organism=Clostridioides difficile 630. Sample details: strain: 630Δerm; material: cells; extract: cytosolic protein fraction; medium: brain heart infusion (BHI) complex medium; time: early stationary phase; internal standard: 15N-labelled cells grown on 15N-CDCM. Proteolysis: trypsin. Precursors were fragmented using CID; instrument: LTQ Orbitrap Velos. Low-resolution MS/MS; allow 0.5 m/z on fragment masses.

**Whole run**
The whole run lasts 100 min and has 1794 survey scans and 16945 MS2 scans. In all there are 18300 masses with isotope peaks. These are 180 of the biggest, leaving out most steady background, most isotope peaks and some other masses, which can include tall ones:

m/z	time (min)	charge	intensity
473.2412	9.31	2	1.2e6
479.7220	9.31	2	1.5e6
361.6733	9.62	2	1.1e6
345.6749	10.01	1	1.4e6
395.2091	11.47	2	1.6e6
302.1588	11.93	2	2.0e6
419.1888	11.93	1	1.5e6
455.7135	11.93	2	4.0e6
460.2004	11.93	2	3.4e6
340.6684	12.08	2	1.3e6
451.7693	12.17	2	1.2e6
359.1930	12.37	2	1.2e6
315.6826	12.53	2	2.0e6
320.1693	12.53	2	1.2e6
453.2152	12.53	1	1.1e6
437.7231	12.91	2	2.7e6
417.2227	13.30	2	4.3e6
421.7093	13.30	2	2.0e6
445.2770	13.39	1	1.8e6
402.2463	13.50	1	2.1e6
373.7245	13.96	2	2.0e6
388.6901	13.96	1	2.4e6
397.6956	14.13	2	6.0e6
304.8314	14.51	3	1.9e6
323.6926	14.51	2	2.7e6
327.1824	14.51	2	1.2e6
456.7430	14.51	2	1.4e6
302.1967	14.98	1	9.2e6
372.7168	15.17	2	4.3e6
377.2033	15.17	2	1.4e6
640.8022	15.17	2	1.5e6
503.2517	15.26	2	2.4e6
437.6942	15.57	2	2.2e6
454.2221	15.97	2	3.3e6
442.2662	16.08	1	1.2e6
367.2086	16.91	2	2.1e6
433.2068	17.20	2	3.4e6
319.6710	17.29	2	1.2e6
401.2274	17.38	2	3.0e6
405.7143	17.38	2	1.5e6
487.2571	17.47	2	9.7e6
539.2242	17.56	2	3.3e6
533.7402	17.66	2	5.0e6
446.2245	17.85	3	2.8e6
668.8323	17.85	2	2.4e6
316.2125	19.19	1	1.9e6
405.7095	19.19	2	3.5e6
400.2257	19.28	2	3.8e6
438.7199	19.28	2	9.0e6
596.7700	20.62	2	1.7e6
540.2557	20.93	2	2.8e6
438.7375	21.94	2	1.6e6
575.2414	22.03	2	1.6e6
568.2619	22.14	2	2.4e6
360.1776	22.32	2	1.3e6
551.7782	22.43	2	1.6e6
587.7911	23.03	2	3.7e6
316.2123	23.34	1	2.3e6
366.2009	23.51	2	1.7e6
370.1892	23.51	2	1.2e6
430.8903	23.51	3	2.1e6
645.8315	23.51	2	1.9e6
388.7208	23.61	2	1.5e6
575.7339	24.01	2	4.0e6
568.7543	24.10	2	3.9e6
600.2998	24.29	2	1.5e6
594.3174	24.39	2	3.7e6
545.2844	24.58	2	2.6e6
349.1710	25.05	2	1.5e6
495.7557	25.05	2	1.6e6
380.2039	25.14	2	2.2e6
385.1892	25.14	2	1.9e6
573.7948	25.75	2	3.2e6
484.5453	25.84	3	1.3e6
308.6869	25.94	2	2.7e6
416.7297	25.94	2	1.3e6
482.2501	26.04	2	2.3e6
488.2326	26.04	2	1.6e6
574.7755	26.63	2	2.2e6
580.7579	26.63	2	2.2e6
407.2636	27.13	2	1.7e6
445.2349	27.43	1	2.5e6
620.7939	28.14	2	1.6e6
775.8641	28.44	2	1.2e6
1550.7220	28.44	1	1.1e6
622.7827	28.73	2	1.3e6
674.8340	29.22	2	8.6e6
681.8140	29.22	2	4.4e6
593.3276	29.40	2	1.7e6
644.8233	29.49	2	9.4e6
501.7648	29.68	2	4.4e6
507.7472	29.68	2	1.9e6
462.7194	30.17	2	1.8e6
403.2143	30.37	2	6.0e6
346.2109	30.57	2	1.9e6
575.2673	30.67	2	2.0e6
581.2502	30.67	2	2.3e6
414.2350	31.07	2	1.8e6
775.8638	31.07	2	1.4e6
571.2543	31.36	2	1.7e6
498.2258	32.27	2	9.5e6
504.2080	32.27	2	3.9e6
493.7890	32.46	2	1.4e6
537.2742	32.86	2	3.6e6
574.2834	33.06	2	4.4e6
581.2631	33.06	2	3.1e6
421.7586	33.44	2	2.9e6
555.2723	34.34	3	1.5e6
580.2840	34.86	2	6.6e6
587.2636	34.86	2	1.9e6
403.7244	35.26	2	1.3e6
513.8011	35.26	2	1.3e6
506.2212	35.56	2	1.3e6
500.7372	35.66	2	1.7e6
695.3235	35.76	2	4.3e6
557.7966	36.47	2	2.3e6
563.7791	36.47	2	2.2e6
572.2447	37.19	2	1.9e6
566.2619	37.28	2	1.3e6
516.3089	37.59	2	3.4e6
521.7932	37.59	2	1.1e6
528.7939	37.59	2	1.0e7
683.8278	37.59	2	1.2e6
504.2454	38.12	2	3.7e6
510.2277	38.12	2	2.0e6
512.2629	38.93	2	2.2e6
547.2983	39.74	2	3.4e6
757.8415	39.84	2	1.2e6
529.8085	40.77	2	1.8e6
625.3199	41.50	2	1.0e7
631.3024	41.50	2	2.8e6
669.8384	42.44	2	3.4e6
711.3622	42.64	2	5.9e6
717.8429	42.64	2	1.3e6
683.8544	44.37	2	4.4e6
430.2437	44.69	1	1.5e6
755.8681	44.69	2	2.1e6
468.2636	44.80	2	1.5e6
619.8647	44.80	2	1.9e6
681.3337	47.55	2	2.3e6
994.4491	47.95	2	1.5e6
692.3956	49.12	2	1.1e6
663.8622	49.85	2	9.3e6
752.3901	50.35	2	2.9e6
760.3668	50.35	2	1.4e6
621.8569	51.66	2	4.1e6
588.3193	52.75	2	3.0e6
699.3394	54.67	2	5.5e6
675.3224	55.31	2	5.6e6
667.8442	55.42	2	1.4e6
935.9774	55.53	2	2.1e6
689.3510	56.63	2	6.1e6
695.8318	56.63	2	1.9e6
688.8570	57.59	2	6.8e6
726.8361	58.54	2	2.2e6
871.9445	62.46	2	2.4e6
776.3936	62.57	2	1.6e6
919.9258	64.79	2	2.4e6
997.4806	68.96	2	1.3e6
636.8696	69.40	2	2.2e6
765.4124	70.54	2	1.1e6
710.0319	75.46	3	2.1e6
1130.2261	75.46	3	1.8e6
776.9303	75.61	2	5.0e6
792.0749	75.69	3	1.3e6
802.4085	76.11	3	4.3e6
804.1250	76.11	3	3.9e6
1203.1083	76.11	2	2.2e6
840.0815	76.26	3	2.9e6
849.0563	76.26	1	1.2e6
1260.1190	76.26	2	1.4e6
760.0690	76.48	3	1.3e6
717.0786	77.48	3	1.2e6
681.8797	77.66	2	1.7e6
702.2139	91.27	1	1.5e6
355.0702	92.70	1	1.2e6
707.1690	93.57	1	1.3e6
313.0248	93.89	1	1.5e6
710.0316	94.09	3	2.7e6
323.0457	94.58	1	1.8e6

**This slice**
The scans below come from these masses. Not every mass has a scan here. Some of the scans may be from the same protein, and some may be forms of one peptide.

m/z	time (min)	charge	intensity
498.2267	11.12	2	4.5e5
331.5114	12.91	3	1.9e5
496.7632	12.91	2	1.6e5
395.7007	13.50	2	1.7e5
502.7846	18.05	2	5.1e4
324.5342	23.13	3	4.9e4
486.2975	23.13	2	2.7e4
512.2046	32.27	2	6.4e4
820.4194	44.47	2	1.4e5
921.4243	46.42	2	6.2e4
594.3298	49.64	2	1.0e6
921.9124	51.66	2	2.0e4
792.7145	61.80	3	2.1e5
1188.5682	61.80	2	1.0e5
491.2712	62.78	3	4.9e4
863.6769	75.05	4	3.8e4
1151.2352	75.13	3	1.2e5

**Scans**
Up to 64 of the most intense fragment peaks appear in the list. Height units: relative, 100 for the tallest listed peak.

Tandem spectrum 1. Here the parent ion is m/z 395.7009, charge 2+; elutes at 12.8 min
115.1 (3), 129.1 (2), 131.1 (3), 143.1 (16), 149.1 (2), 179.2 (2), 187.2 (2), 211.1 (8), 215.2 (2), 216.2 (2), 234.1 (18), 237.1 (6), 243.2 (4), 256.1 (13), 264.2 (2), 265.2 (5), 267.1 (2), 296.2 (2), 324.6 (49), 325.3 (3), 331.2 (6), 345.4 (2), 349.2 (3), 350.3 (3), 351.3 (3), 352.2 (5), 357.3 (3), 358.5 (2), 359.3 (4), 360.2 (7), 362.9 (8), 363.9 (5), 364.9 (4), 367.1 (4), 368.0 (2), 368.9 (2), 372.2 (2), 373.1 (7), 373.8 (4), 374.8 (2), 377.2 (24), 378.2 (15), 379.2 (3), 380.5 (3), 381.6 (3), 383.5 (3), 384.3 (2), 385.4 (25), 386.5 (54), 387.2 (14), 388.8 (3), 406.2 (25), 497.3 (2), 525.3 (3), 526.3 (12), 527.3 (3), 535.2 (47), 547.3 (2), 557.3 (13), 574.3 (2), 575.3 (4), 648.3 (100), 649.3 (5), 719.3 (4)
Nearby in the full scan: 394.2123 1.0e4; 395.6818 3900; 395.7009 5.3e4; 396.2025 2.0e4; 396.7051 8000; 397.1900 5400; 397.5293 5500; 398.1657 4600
Fragment ions:
| m/z | ion |
|---|---|
| 234.1 | y2 |
| 349.2 | y3 |
| 406.2 | y4 |
| 535.2 | y5 |
| 648.3 | y6 |
| 324.6 | y6^2+ |
| 719.3 | y7 |
| 143.1 | b2 |
| 256.1 | b3 |
| 385.4 | b4 |
| 557.3 | b6 |
| 129.1 | y1-H2O |
| 331.2 | y3-H2O |
| 367.1 | b4-H2O |
| 115.1 | a2 |
| 386.5 | precursor-H2O^2+ |
| 649.3 | y6 isotope |
Possible identities:
1. AALEGN(deam)SK - very strong

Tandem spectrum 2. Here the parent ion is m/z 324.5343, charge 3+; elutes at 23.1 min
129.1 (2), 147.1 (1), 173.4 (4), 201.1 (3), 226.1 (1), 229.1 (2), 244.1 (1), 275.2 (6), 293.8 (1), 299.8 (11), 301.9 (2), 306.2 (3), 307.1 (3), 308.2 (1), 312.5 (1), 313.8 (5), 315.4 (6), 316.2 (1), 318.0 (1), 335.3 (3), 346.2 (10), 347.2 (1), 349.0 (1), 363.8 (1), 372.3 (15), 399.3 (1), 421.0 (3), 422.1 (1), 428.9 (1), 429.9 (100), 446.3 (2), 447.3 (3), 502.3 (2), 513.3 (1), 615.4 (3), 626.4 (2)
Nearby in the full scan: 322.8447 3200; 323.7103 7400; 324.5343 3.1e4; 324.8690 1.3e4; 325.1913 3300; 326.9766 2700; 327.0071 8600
Fragment ions:
| m/z | ion |
|---|---|
| 275.2 | y3 |
| 346.2 | y4 |
| 615.4 | y7 |
| 372.3 | y8^2+ |
| 429.9 | y9^2+ |
| 229.1 | b2 |
| 313.8 | b6^2+ |
| 299.8 | y7-NH3^2+ |
Possible identities:
1. IDKLGVAGAK - very strong

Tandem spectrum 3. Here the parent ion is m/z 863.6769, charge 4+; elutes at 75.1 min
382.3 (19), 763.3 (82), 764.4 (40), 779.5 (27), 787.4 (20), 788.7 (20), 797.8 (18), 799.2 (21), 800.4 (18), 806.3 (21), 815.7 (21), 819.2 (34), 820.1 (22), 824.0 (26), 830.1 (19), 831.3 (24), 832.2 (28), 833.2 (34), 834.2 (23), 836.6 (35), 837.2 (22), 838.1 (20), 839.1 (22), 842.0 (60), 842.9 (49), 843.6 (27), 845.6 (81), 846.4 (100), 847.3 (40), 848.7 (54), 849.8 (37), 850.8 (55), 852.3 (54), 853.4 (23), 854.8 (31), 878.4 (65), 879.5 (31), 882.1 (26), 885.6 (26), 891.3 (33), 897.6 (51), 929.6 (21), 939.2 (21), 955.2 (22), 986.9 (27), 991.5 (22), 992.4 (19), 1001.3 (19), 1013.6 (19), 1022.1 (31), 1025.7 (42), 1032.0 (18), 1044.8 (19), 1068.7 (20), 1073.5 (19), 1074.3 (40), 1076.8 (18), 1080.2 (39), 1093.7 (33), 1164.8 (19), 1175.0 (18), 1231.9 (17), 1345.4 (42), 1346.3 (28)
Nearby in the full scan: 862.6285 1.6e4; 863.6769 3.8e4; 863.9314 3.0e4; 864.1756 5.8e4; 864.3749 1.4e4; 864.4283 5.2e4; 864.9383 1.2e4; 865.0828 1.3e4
Fragment ions:
| m/z | ion |
|---|---|
| 763.3 | y7 |
| 382.3 | y7^2+ |
| 878.4 | y8 |
| 991.5 | y9 |
| 833.2 | y16^2+ |
| 882.1 | y17^2+ |
| 939.2 | y18^2+ |
| 1080.2 | y31^3+ |
| 819.2 | b8 |
| 845.6 | b16^2+ |
| 1001.3 | b19^2+ |
| 1044.8 | b20^2+ |
| 1345.4 | b26^2+ |
| 764.4 | y7 isotope |
| 820.1 | b8 isotope |
| 879.5 | y8 isotope |
Possible identities:
1. TIYVGIGDEKVDLTANPVDSTGTNLDPSAEGFR - strong

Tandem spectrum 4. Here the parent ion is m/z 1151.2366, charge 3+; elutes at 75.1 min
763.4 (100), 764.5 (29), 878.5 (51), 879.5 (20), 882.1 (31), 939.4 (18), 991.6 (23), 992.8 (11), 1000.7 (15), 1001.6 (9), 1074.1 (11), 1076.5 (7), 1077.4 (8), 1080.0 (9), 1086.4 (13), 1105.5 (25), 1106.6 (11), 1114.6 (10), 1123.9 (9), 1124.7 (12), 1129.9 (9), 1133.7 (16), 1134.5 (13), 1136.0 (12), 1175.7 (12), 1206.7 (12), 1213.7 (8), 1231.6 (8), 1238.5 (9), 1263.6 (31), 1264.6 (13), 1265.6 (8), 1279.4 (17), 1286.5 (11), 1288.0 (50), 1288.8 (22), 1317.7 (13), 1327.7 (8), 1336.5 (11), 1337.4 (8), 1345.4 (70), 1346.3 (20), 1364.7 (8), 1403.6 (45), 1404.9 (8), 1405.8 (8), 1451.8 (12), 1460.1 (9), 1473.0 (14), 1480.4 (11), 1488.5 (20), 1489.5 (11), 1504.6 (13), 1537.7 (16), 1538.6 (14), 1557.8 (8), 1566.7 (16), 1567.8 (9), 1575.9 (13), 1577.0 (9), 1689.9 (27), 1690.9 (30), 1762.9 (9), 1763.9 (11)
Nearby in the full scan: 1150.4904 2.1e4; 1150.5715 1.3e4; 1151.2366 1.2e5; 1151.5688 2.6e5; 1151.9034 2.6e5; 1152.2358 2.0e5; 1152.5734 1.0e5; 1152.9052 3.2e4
The same neutral mass as scan 3, in a different charge state and at about the same time. Shared peaks include that scan's b26^2+, y7, y9 and y17^2+.
Fragment ions:
| m/z | ion |
|---|---|
| 763.4 | y7 |
| 991.6 | y9 |
| 1105.5 | y10 |
| 1206.7 | y11 |
| 1263.6 | y12 |
| 1364.7 | y13 |
| 1451.8 | y14 |
| 1566.7 | y15 |
| 1762.9 | y17 |
| 882.1 | y17^2+ |
| 1403.6 | y27^2+ |
| 1488.5 | y29^2+ |
| 1076.5 | b10 |
| 1175.7 | b11 |
| 1575.9 | b15 |
| 1689.9 | b16 |
| 1123.9 | b22^2+ |
| 1231.6 | b24^2+ |
| 1288.0 | b25^2+ |
| 1345.4 | b26^2+ |
| 1473.0 | b29^2+ |
| 1557.8 | b15-H2O |
| 1114.6 | b22-H2O^2+ |
| 878.5 | y8 or y25^3+ |
| 1537.7 | y30^2+ or b30^2+ |
| 764.5 | y7 isotope |
| 992.8 | y9 isotope |
| 1106.6 | y10 isotope |
| 1264.6 | y12 isotope |
| 1567.8 | y15 isotope |
| 1577.0 | b15 isotope |
| 1690.9 | b16 isotope |
| 1763.9 | y17 isotope |
Possible identities:
1. TIYVGIGDEKVDLTANPVDSTGTNLDPSAEGFR - very strong

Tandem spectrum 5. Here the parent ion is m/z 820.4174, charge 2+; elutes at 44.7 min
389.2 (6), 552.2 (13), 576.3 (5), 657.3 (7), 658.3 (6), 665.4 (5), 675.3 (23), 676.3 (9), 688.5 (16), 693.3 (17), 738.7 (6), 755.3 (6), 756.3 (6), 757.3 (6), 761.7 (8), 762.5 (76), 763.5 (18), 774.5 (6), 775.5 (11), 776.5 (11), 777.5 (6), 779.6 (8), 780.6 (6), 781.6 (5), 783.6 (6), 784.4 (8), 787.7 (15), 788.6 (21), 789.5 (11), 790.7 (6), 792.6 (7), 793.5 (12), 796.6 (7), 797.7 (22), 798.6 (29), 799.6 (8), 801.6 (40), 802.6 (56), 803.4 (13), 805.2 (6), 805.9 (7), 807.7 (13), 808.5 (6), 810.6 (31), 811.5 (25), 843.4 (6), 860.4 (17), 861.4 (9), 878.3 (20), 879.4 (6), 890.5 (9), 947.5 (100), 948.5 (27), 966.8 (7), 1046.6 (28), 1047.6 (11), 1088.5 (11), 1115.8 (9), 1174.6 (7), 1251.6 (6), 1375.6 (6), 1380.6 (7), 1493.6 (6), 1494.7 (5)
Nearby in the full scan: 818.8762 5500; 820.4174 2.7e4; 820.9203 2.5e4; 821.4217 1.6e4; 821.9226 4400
Fragment ions:
| m/z | ion |
|---|---|
| 389.2 | y3 |
| 552.2 | y4 |
| 665.4 | y5 |
| 762.5 | y6 |
| 890.5 | y7 |
| 947.5 | y8 |
| 1046.6 | y9 |
| 1174.6 | y10 |
| 1375.6 | y13 |
| 688.5 | y13^2+ |
| 693.3 | b7 |
| 878.3 | b9 |
| 1088.5 | b11 |
| 1251.6 | b12 |
| 1380.6 | b13 |
| 1493.6 | b14 |
| 576.3 | b6-H2O |
| 675.3 | b7-H2O |
| 860.4 | b9-H2O |
| 676.3 | b7-H2O isotope |
| 763.5 | y6 isotope |
| 879.4 | b9 isotope |
| 948.5 | y8 isotope |
| 1047.6 | y9 isotope |
| 1494.7 | b14 isotope |
Possible identities:
1. YTGGSQVGQPIYEIK - very strong

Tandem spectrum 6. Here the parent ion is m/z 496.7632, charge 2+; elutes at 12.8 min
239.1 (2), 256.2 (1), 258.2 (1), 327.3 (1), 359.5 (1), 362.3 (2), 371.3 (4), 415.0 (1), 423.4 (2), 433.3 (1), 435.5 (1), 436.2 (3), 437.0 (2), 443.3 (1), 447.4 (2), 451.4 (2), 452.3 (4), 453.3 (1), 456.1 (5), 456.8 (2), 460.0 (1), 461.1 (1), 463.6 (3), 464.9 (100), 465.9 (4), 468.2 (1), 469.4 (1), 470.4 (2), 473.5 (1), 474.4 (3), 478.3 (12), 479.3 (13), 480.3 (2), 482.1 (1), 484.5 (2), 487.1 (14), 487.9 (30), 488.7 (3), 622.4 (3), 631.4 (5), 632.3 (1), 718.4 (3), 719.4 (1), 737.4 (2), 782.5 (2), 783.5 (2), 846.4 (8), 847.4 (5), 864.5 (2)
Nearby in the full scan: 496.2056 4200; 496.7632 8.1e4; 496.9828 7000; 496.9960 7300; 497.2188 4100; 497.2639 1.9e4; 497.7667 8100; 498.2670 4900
Fragment ions:
| m/z | ion |
|---|---|
| 362.3 | y3 |
| 622.4 | y5 |
| 737.4 | y6 |
| 371.3 | b3 |
| 631.4 | b5 |
| 718.4 | b6 |
| 846.4 | b7 |
| 487.9 | precursor-H2O^2+ |
| 632.3 | b5 isotope |
| 847.4 | b7 isotope |
Possible identities:
1. VRDLM(ox)SQK - very strong

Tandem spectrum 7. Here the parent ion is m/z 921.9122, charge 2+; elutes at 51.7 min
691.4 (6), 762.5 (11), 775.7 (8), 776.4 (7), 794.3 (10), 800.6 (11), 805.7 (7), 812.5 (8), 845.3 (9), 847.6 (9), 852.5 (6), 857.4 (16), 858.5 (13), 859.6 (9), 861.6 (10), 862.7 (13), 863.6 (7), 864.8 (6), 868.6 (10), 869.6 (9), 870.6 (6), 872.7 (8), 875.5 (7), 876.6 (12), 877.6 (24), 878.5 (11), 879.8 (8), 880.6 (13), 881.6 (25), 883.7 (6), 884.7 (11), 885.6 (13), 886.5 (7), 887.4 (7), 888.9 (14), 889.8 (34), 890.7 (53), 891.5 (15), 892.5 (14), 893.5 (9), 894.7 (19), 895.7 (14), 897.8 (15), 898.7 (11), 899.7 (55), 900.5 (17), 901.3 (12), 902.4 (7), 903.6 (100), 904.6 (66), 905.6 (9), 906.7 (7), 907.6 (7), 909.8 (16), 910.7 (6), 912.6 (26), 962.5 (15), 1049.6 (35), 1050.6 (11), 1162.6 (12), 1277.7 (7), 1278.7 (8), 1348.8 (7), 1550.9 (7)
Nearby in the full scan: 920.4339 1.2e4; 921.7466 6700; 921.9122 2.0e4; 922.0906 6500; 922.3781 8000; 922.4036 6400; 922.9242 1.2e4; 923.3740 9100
Fragment ions:
| m/z | ion |
|---|---|
| 691.4 | y6 |
| 762.5 | y7 |
| 891.5 | y8 |
| 962.5 | y9 |
| 1049.6 | y10 |
| 1162.6 | y11 |
| 1277.7 | y12 |
| 1348.8 | y13 |
| 794.3 | b7 |
| 776.4 | b7-H2O |
| 1050.6 | y10 isotope |
Possible identities:
1. YEN(deam)SADLSAEANSITEK - strong

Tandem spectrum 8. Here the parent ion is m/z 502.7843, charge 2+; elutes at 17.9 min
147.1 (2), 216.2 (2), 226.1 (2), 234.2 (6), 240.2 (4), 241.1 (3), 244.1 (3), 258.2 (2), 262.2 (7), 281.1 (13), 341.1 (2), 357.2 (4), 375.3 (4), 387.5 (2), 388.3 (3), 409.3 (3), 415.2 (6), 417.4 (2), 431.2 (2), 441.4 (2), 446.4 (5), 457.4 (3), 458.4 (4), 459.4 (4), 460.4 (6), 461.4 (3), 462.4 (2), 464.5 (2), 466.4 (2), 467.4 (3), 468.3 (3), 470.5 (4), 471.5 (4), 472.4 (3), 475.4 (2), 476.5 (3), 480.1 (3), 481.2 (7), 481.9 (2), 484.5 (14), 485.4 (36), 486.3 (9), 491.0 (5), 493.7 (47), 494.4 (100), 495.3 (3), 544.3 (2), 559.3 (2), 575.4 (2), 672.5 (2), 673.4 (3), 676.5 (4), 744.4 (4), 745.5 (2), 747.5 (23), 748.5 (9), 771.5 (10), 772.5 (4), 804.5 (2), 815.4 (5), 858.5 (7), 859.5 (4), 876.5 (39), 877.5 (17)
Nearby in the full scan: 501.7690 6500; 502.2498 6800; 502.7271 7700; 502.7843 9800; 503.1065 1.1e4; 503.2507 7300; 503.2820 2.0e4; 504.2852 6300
Fragment ions:
| m/z | ion |
|---|---|
| 147.1 | y1 |
| 234.2 | y2 |
| 446.4 | y4 |
| 575.4 | y5 |
| 676.5 | y6 |
| 747.5 | y7 |
| 876.5 | y8 |
| 258.2 | b2 |
| 559.3 | b5 |
| 672.5 | b6 |
| 771.5 | b7 |
| 216.2 | y2-H2O |
| 240.2 | b2-H2O |
| 493.7 | precursor-H2O^2+ |
| 748.5 | y7 isotope |
| 772.5 | b7 isotope |
| 877.5 | y8 isotope |
Possible identities:
1. KEATELVSK - very strong

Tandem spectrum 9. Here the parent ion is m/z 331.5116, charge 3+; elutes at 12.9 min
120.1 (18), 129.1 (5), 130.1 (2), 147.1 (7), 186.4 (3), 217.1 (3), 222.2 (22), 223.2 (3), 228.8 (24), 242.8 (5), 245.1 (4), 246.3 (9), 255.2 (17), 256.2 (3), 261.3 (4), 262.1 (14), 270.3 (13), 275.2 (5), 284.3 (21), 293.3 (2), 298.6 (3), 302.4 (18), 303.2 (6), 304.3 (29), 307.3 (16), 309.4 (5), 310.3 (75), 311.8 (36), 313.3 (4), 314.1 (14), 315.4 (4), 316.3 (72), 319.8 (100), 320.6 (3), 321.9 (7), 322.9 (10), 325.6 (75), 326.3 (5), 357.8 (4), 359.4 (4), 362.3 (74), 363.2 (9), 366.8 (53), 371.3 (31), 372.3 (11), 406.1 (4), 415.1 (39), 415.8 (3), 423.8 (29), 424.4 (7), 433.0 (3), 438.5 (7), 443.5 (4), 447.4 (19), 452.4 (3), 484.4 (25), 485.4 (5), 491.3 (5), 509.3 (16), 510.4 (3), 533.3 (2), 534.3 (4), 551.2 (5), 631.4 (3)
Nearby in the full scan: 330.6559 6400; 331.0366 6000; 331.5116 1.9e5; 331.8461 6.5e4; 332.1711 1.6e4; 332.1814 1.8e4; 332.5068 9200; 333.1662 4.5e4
The same neutral mass as scan 6, at another charge and at about the same time. The peaks in common include that scan's b3, b5 and y3.
Fragment ions:
| m/z | ion |
|---|---|
| 147.1 | y1 |
| 275.2 | y2 |
| 362.3 | y3 |
| 509.3 | y4 |
| 255.2 | y4^2+ |
| 311.8 | y5^2+ |
| 447.4 | y7^2+ |
| 371.3 | b3 |
| 484.4 | b4 |
| 631.4 | b5 |
| 316.3 | b5^2+ |
| 423.8 | b7^2+ |
| 246.3 | y4-H2O^2+ |
| 307.3 | b5-H2O^2+ |
| 325.6 | precursor-H2O^3+ |
| 363.2 | y3 isotope |
| 372.3 | b3 isotope |
| 485.4 | b4 isotope |
| 510.4 | y4 isotope |
Possible identities:
1. VRDLM(ox)SQK - very strong

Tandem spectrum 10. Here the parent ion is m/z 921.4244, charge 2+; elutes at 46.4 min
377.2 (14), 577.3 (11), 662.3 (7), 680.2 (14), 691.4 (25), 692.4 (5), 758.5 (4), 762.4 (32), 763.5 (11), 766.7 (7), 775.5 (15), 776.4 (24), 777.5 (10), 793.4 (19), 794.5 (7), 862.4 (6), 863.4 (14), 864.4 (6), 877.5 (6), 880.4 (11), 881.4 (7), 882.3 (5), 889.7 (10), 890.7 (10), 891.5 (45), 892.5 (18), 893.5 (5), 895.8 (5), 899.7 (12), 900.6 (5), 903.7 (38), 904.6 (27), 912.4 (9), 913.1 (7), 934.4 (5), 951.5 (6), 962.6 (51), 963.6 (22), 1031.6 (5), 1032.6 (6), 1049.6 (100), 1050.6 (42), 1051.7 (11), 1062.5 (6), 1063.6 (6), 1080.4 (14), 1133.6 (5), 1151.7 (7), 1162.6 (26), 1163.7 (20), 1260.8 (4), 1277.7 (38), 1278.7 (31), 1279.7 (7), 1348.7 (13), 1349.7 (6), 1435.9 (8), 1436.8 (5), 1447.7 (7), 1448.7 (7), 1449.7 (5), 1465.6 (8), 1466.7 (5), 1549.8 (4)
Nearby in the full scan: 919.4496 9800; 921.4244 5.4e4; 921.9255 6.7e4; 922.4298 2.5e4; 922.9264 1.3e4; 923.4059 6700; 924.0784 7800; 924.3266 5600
Relative to scan 7, this peptide measures about 0.98 Da lighter. Shared peaks include scan 7's y6, y7, y8, y9, y10, y11, y12 and y13.
Fragment ions:
| m/z | ion |
|---|---|
| 377.2 | y3 |
| 577.3 | y5 |
| 691.4 | y6 |
| 762.4 | y7 |
| 891.5 | y8 |
| 962.6 | y9 |
| 1049.6 | y10 |
| 1162.6 | y11 |
| 1277.7 | y12 |
| 1348.7 | y13 |
| 1435.9 | y14 |
| 680.2 | b6 |
| 793.4 | b7 |
| 880.4 | b8 |
| 951.5 | b9 |
| 1080.4 | b10 |
| 1465.6 | b14 |
| 1031.6 | y10-H2O |
| 1032.6 | y10-NH3 |
| 662.3 | b6-H2O |
| 776.4 | b7-NH3 |
| 862.4 | b8-H2O |
| 863.4 | b8-NH3 |
| 934.4 | b9-NH3 |
| 1062.5 | b10-H2O |
| 1133.6 | b11-H2O |
| 1447.7 | b14-H2O |
| 1448.7 | b14-NH3 |
| 775.5 | y15^2+ or b7-H2O |
| 912.4 | precursor-H2O^2+ |
| 692.4 | y6 isotope |
| 763.5 | y7 isotope |
| 777.5 | b7-NH3 isotope |
| 794.5 | b7 isotope |
| 864.4 | b8-NH3 isotope |
| 881.4 | b8 isotope |
| 892.5 | y8 isotope |
| 963.6 | y9 isotope |
| 1050.6 | y10 isotope |
| 1163.7 | y11 isotope |
| 1278.7 | y12 isotope |
| 1349.7 | y13 isotope |
| 1436.8 | y14 isotope |
| 1449.7 | b14-NH3 isotope |
| 1466.7 | b14 isotope |
Possible identities:
1. YENSADLSAEANSITEK - very strong

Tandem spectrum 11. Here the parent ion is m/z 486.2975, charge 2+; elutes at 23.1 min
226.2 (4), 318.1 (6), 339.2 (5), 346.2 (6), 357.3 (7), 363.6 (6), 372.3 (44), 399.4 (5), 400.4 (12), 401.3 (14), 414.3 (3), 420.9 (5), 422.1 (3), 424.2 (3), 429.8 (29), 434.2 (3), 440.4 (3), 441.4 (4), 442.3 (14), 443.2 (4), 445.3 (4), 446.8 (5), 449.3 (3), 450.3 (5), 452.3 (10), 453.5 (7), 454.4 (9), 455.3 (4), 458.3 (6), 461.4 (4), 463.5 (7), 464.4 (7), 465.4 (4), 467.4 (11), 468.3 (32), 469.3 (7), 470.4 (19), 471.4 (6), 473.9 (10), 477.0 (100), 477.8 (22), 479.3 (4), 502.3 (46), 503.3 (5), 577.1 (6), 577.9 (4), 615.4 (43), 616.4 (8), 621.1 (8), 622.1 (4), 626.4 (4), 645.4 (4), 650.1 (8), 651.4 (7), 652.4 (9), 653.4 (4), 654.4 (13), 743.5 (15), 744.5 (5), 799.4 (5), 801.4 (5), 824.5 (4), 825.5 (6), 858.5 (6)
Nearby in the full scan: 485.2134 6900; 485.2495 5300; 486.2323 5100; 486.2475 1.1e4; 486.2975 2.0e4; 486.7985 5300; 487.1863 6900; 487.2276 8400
The same neutral mass as scan 2, in a different charge state and at about the same time. The peaks in common include scan 2's y4, y7, y8^2+ and y9^2+.
Fragment ions:
| m/z | ion |
|---|---|
| 346.2 | y4 |
| 445.3 | y5 |
| 502.3 | y6 |
| 615.4 | y7 |
| 743.5 | y8 |
| 372.3 | y8^2+ |
| 858.5 | y9 |
| 429.8 | y9^2+ |
| 357.3 | b3 |
| 470.4 | b4 |
| 626.4 | b6 |
| 825.5 | b9 |
| 339.2 | b3-H2O |
| 452.3 | b4-H2O |
| 442.3 | a4 |
| 477.0 | precursor-H2O^2+ |
| 471.4 | b4 isotope |
| 503.3 | y6 isotope |
| 616.4 | y7 isotope |
| 744.5 | y8 isotope |
Possible identities:
1. IDKLGVAGAK - very strong

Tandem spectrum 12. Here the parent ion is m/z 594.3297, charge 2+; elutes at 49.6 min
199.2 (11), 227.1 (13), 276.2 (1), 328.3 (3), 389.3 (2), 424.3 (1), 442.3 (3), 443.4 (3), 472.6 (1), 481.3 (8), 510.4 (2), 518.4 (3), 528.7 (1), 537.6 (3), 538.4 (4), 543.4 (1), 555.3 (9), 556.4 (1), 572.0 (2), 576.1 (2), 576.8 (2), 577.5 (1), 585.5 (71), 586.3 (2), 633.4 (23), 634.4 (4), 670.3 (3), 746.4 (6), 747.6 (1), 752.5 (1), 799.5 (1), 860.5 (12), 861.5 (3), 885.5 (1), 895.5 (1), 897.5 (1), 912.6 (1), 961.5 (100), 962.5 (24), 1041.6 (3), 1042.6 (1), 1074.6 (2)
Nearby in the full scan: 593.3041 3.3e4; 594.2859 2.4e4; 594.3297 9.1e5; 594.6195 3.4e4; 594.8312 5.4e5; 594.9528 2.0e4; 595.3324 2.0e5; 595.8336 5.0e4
Fragment ions:
| m/z | ion |
|---|---|
| 276.2 | y2 |
| 389.3 | y3 |
| 518.4 | y4 |
| 633.4 | y5 |
| 746.4 | y6 |
| 860.5 | y7 |
| 961.5 | y8 |
| 481.3 | y8^2+ |
| 1074.6 | y9 |
| 227.1 | b2 |
| 328.3 | b3 |
| 442.3 | b4 |
| 555.3 | b5 |
| 670.3 | b6 |
| 1041.6 | b9 |
| 424.3 | b4-H2O |
| 538.4 | b5-NH3 |
| 199.2 | a2 |
| 585.5 | precursor-H2O^2+ |
| 556.4 | b5 isotope |
| 634.4 | y5 isotope |
| 747.6 | y6 isotope |
| 861.5 | y7 isotope |
| 962.5 | y8 isotope |
| 1042.6 | b9 isotope |
Possible identities:
1. IITNIDELEK - very strong

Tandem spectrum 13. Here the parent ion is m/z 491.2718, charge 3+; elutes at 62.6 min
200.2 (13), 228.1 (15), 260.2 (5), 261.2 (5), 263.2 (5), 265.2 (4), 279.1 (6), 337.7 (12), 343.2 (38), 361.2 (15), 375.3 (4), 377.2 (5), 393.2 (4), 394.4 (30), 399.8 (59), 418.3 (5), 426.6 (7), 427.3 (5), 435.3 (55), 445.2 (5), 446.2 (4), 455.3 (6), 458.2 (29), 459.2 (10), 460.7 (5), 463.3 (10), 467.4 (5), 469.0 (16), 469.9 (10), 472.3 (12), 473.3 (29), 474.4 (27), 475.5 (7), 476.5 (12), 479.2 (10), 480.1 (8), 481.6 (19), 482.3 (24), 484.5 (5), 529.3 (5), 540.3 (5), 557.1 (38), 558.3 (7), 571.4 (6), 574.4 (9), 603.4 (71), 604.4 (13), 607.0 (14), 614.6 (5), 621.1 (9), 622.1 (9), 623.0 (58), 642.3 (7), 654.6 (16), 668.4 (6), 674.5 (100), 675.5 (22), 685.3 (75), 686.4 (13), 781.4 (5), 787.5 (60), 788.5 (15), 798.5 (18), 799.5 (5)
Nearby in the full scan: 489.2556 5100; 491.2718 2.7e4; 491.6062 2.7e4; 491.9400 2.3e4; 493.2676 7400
Fragment ions:
| m/z | ion |
|---|---|
| 260.2 | y2 |
| 361.2 | y3 |
| 474.4 | y4 |
| 603.4 | y5 |
| 674.5 | y6 |
| 337.7 | y6^2+ |
| 787.5 | y7 |
| 394.4 | y7^2+ |
| 623.0 | y11^2+ |
| 228.1 | b2 |
| 458.2 | b4 |
| 685.3 | b6 |
| 798.5 | b7 |
| 399.8 | b7^2+ |
| 435.3 | b8^2+ |
| 607.0 | b11^2+ |
| 540.3 | b5-NH3 |
| 781.4 | b7-NH3 |
| 654.6 | b12-H2O^2+ |
| 200.2 | a2 |
| 529.3 | a5 |
| 343.2 | b3 or b6^2+ |
| 459.2 | b4 isotope |
| 475.5 | y4 isotope |
| 604.4 | y5 isotope |
| 675.5 | y6 isotope |
| 686.4 | b6 isotope |
| 788.5 | y7 isotope |
| 799.5 | b7 isotope |
Possible identities:
1. NIDDVQLAEITIK - very strong

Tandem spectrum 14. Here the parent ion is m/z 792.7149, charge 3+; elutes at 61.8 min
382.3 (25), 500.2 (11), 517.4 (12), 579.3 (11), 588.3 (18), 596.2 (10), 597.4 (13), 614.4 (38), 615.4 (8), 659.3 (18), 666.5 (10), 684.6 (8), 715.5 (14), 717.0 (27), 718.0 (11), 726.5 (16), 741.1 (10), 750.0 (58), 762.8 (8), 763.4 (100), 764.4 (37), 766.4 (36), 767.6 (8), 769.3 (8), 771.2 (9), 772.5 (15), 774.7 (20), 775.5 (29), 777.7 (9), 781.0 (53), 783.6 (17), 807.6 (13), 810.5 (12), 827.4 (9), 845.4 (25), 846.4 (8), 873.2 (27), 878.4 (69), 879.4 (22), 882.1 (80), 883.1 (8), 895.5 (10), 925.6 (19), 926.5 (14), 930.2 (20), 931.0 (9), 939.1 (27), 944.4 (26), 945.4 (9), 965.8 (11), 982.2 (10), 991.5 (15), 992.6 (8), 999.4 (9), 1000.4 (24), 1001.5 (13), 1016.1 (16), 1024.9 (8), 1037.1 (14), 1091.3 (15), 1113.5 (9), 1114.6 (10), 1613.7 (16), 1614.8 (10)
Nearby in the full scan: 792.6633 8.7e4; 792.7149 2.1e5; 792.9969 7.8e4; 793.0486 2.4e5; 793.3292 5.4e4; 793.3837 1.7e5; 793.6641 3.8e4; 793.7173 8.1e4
Compared with scan 3, this peptide measures about 1075.56 Da lighter. The peaks in common include scan 3's y7, y7^2+, y8, y9, y17^2+ and y18^2+. Moved by the same mass, divided by the ion's charge: scan 3's b26^2+ to 807.6 (b16^2+ here).
Fragment ions:
| m/z | ion |
|---|---|
| 579.3 | y5 |
| 666.5 | y6 |
| 763.4 | y7 |
| 382.3 | y7^2+ |
| 878.4 | y8 |
| 991.5 | y9 |
| 726.5 | y14^2+ |
| 882.1 | y17^2+ |
| 939.1 | y18^2+ |
| 1024.9 | y20^2+ |
| 500.2 | b5 |
| 614.4 | b6 |
| 810.5 | b8 |
| 925.6 | b9 |
| 1113.5 | b11 |
| 750.0 | b15^2+ |
| 1613.7 | b16 |
| 807.6 | b16^2+ |
| 999.4 | b20^2+ |
| 1016.1 | y20-H2O^2+ |
| 597.4 | b6-NH3 |
| 684.6 | b14-H2O^2+ |
| 741.1 | b15-H2O^2+ |
| 615.4 | b6 isotope |
| 764.4 | y7 isotope |
| 879.4 | y8 isotope |
| 926.5 | b9 isotope |
| 992.6 | y9 isotope |
| 1614.8 | b16 isotope |
Possible identities:
1. VDLTANPVDSTGTNLDPSAEGFR - very strong

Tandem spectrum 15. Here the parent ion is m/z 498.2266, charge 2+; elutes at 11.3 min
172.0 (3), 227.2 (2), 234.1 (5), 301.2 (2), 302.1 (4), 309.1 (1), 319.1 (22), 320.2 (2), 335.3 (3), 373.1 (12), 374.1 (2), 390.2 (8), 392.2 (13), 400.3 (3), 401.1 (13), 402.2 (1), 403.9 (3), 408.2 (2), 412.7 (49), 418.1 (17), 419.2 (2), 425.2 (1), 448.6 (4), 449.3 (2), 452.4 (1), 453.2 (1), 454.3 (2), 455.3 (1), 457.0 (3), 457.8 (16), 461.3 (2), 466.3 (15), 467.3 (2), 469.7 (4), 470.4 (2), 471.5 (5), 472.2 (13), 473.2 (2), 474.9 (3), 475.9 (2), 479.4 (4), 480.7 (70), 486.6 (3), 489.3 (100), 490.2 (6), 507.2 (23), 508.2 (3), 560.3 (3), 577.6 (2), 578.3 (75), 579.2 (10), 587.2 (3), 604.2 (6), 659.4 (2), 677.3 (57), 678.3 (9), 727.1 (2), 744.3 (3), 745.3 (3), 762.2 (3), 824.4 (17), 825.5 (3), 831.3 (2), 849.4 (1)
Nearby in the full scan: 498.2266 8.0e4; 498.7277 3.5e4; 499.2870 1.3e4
Fragment ions:
| m/z | ion |
|---|---|
| 234.1 | y2 |
| 335.3 | y3 |
| 392.2 | y4 |
| 507.2 | y5 |
| 578.3 | y6 |
| 677.3 | y7 |
| 824.4 | y8 |
| 412.7 | y8^2+ |
| 172.0 | b2 |
| 319.1 | b3 |
| 418.1 | b4 |
| 604.2 | b6 |
| 762.2 | b8 |
| 849.4 | b9 |
| 560.3 | y6-H2O |
| 302.1 | b3-NH3 |
| 400.3 | b4-H2O |
| 401.1 | b4-NH3 |
| 472.2 | b5-NH3 |
| 587.2 | b6-NH3 |
| 744.3 | b8-H2O |
| 831.3 | b9-H2O |
| 390.2 | a4 |
| 489.3 | precursor-H2O^2+ |
| 402.2 | b4-NH3 isotope |
| 419.2 | b4 isotope |
| 473.2 | b5-NH3 isotope |
| 508.2 | y5 isotope |
| 579.2 | y6 isotope |
| 678.3 | y7 isotope |
| 825.5 | y8 isotope |
Possible identities:
1. GNM(ox)VAN(deam)GTSK - very strong

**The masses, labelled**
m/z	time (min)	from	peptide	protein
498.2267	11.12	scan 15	GNM(ox)VAN(deam)GTSK	cwp2
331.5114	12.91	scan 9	VRDLM(ox)SQK	cwp2
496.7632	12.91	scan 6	VRDLM(ox)SQK	cwp2
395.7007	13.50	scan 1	AALEGN(deam)SK	cwp2
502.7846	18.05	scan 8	KEATELVSK	cwp2
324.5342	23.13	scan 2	IDKLGVAGAK	cwp2
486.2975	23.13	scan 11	IDKLGVAGAK	cwp2
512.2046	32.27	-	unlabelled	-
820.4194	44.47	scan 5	YTGGSQVGQPIYEIK	cwp2
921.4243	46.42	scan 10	YENSADLSAEANSITEK	cwp2
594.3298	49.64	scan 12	IITNIDELEK	cwp2
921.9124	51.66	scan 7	YEN(deam)SADLSAEANSITEK	cwp2
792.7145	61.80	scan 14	VDLTANPVDSTGTNLDPSAEGFR	cwp2
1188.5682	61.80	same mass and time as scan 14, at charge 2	VDLTANPVDSTGTNLDPSAEGFR	cwp2
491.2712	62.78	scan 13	NIDDVQLAEITIK	cwp2
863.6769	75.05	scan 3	TIYVGIGDEKVDLTANPVDSTGTNLDPSAEGFR	cwp2
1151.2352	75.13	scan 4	TIYVGIGDEKVDLTANPVDSTGTNLDPSAEGFR	cwp2

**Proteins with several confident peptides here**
- Scans 1, 2, 3, 4, 5, 6, 7, 8, 9, 10, 11, 12, 13, 14 and 15: 11 peptides of Cell wall binding protein cwp2 (cwp2, Q183M5). These scans cover residues 38-69, 79-88, 124-140, 180-212, 216-238, 260-269 and 315-322 of its 623 residues.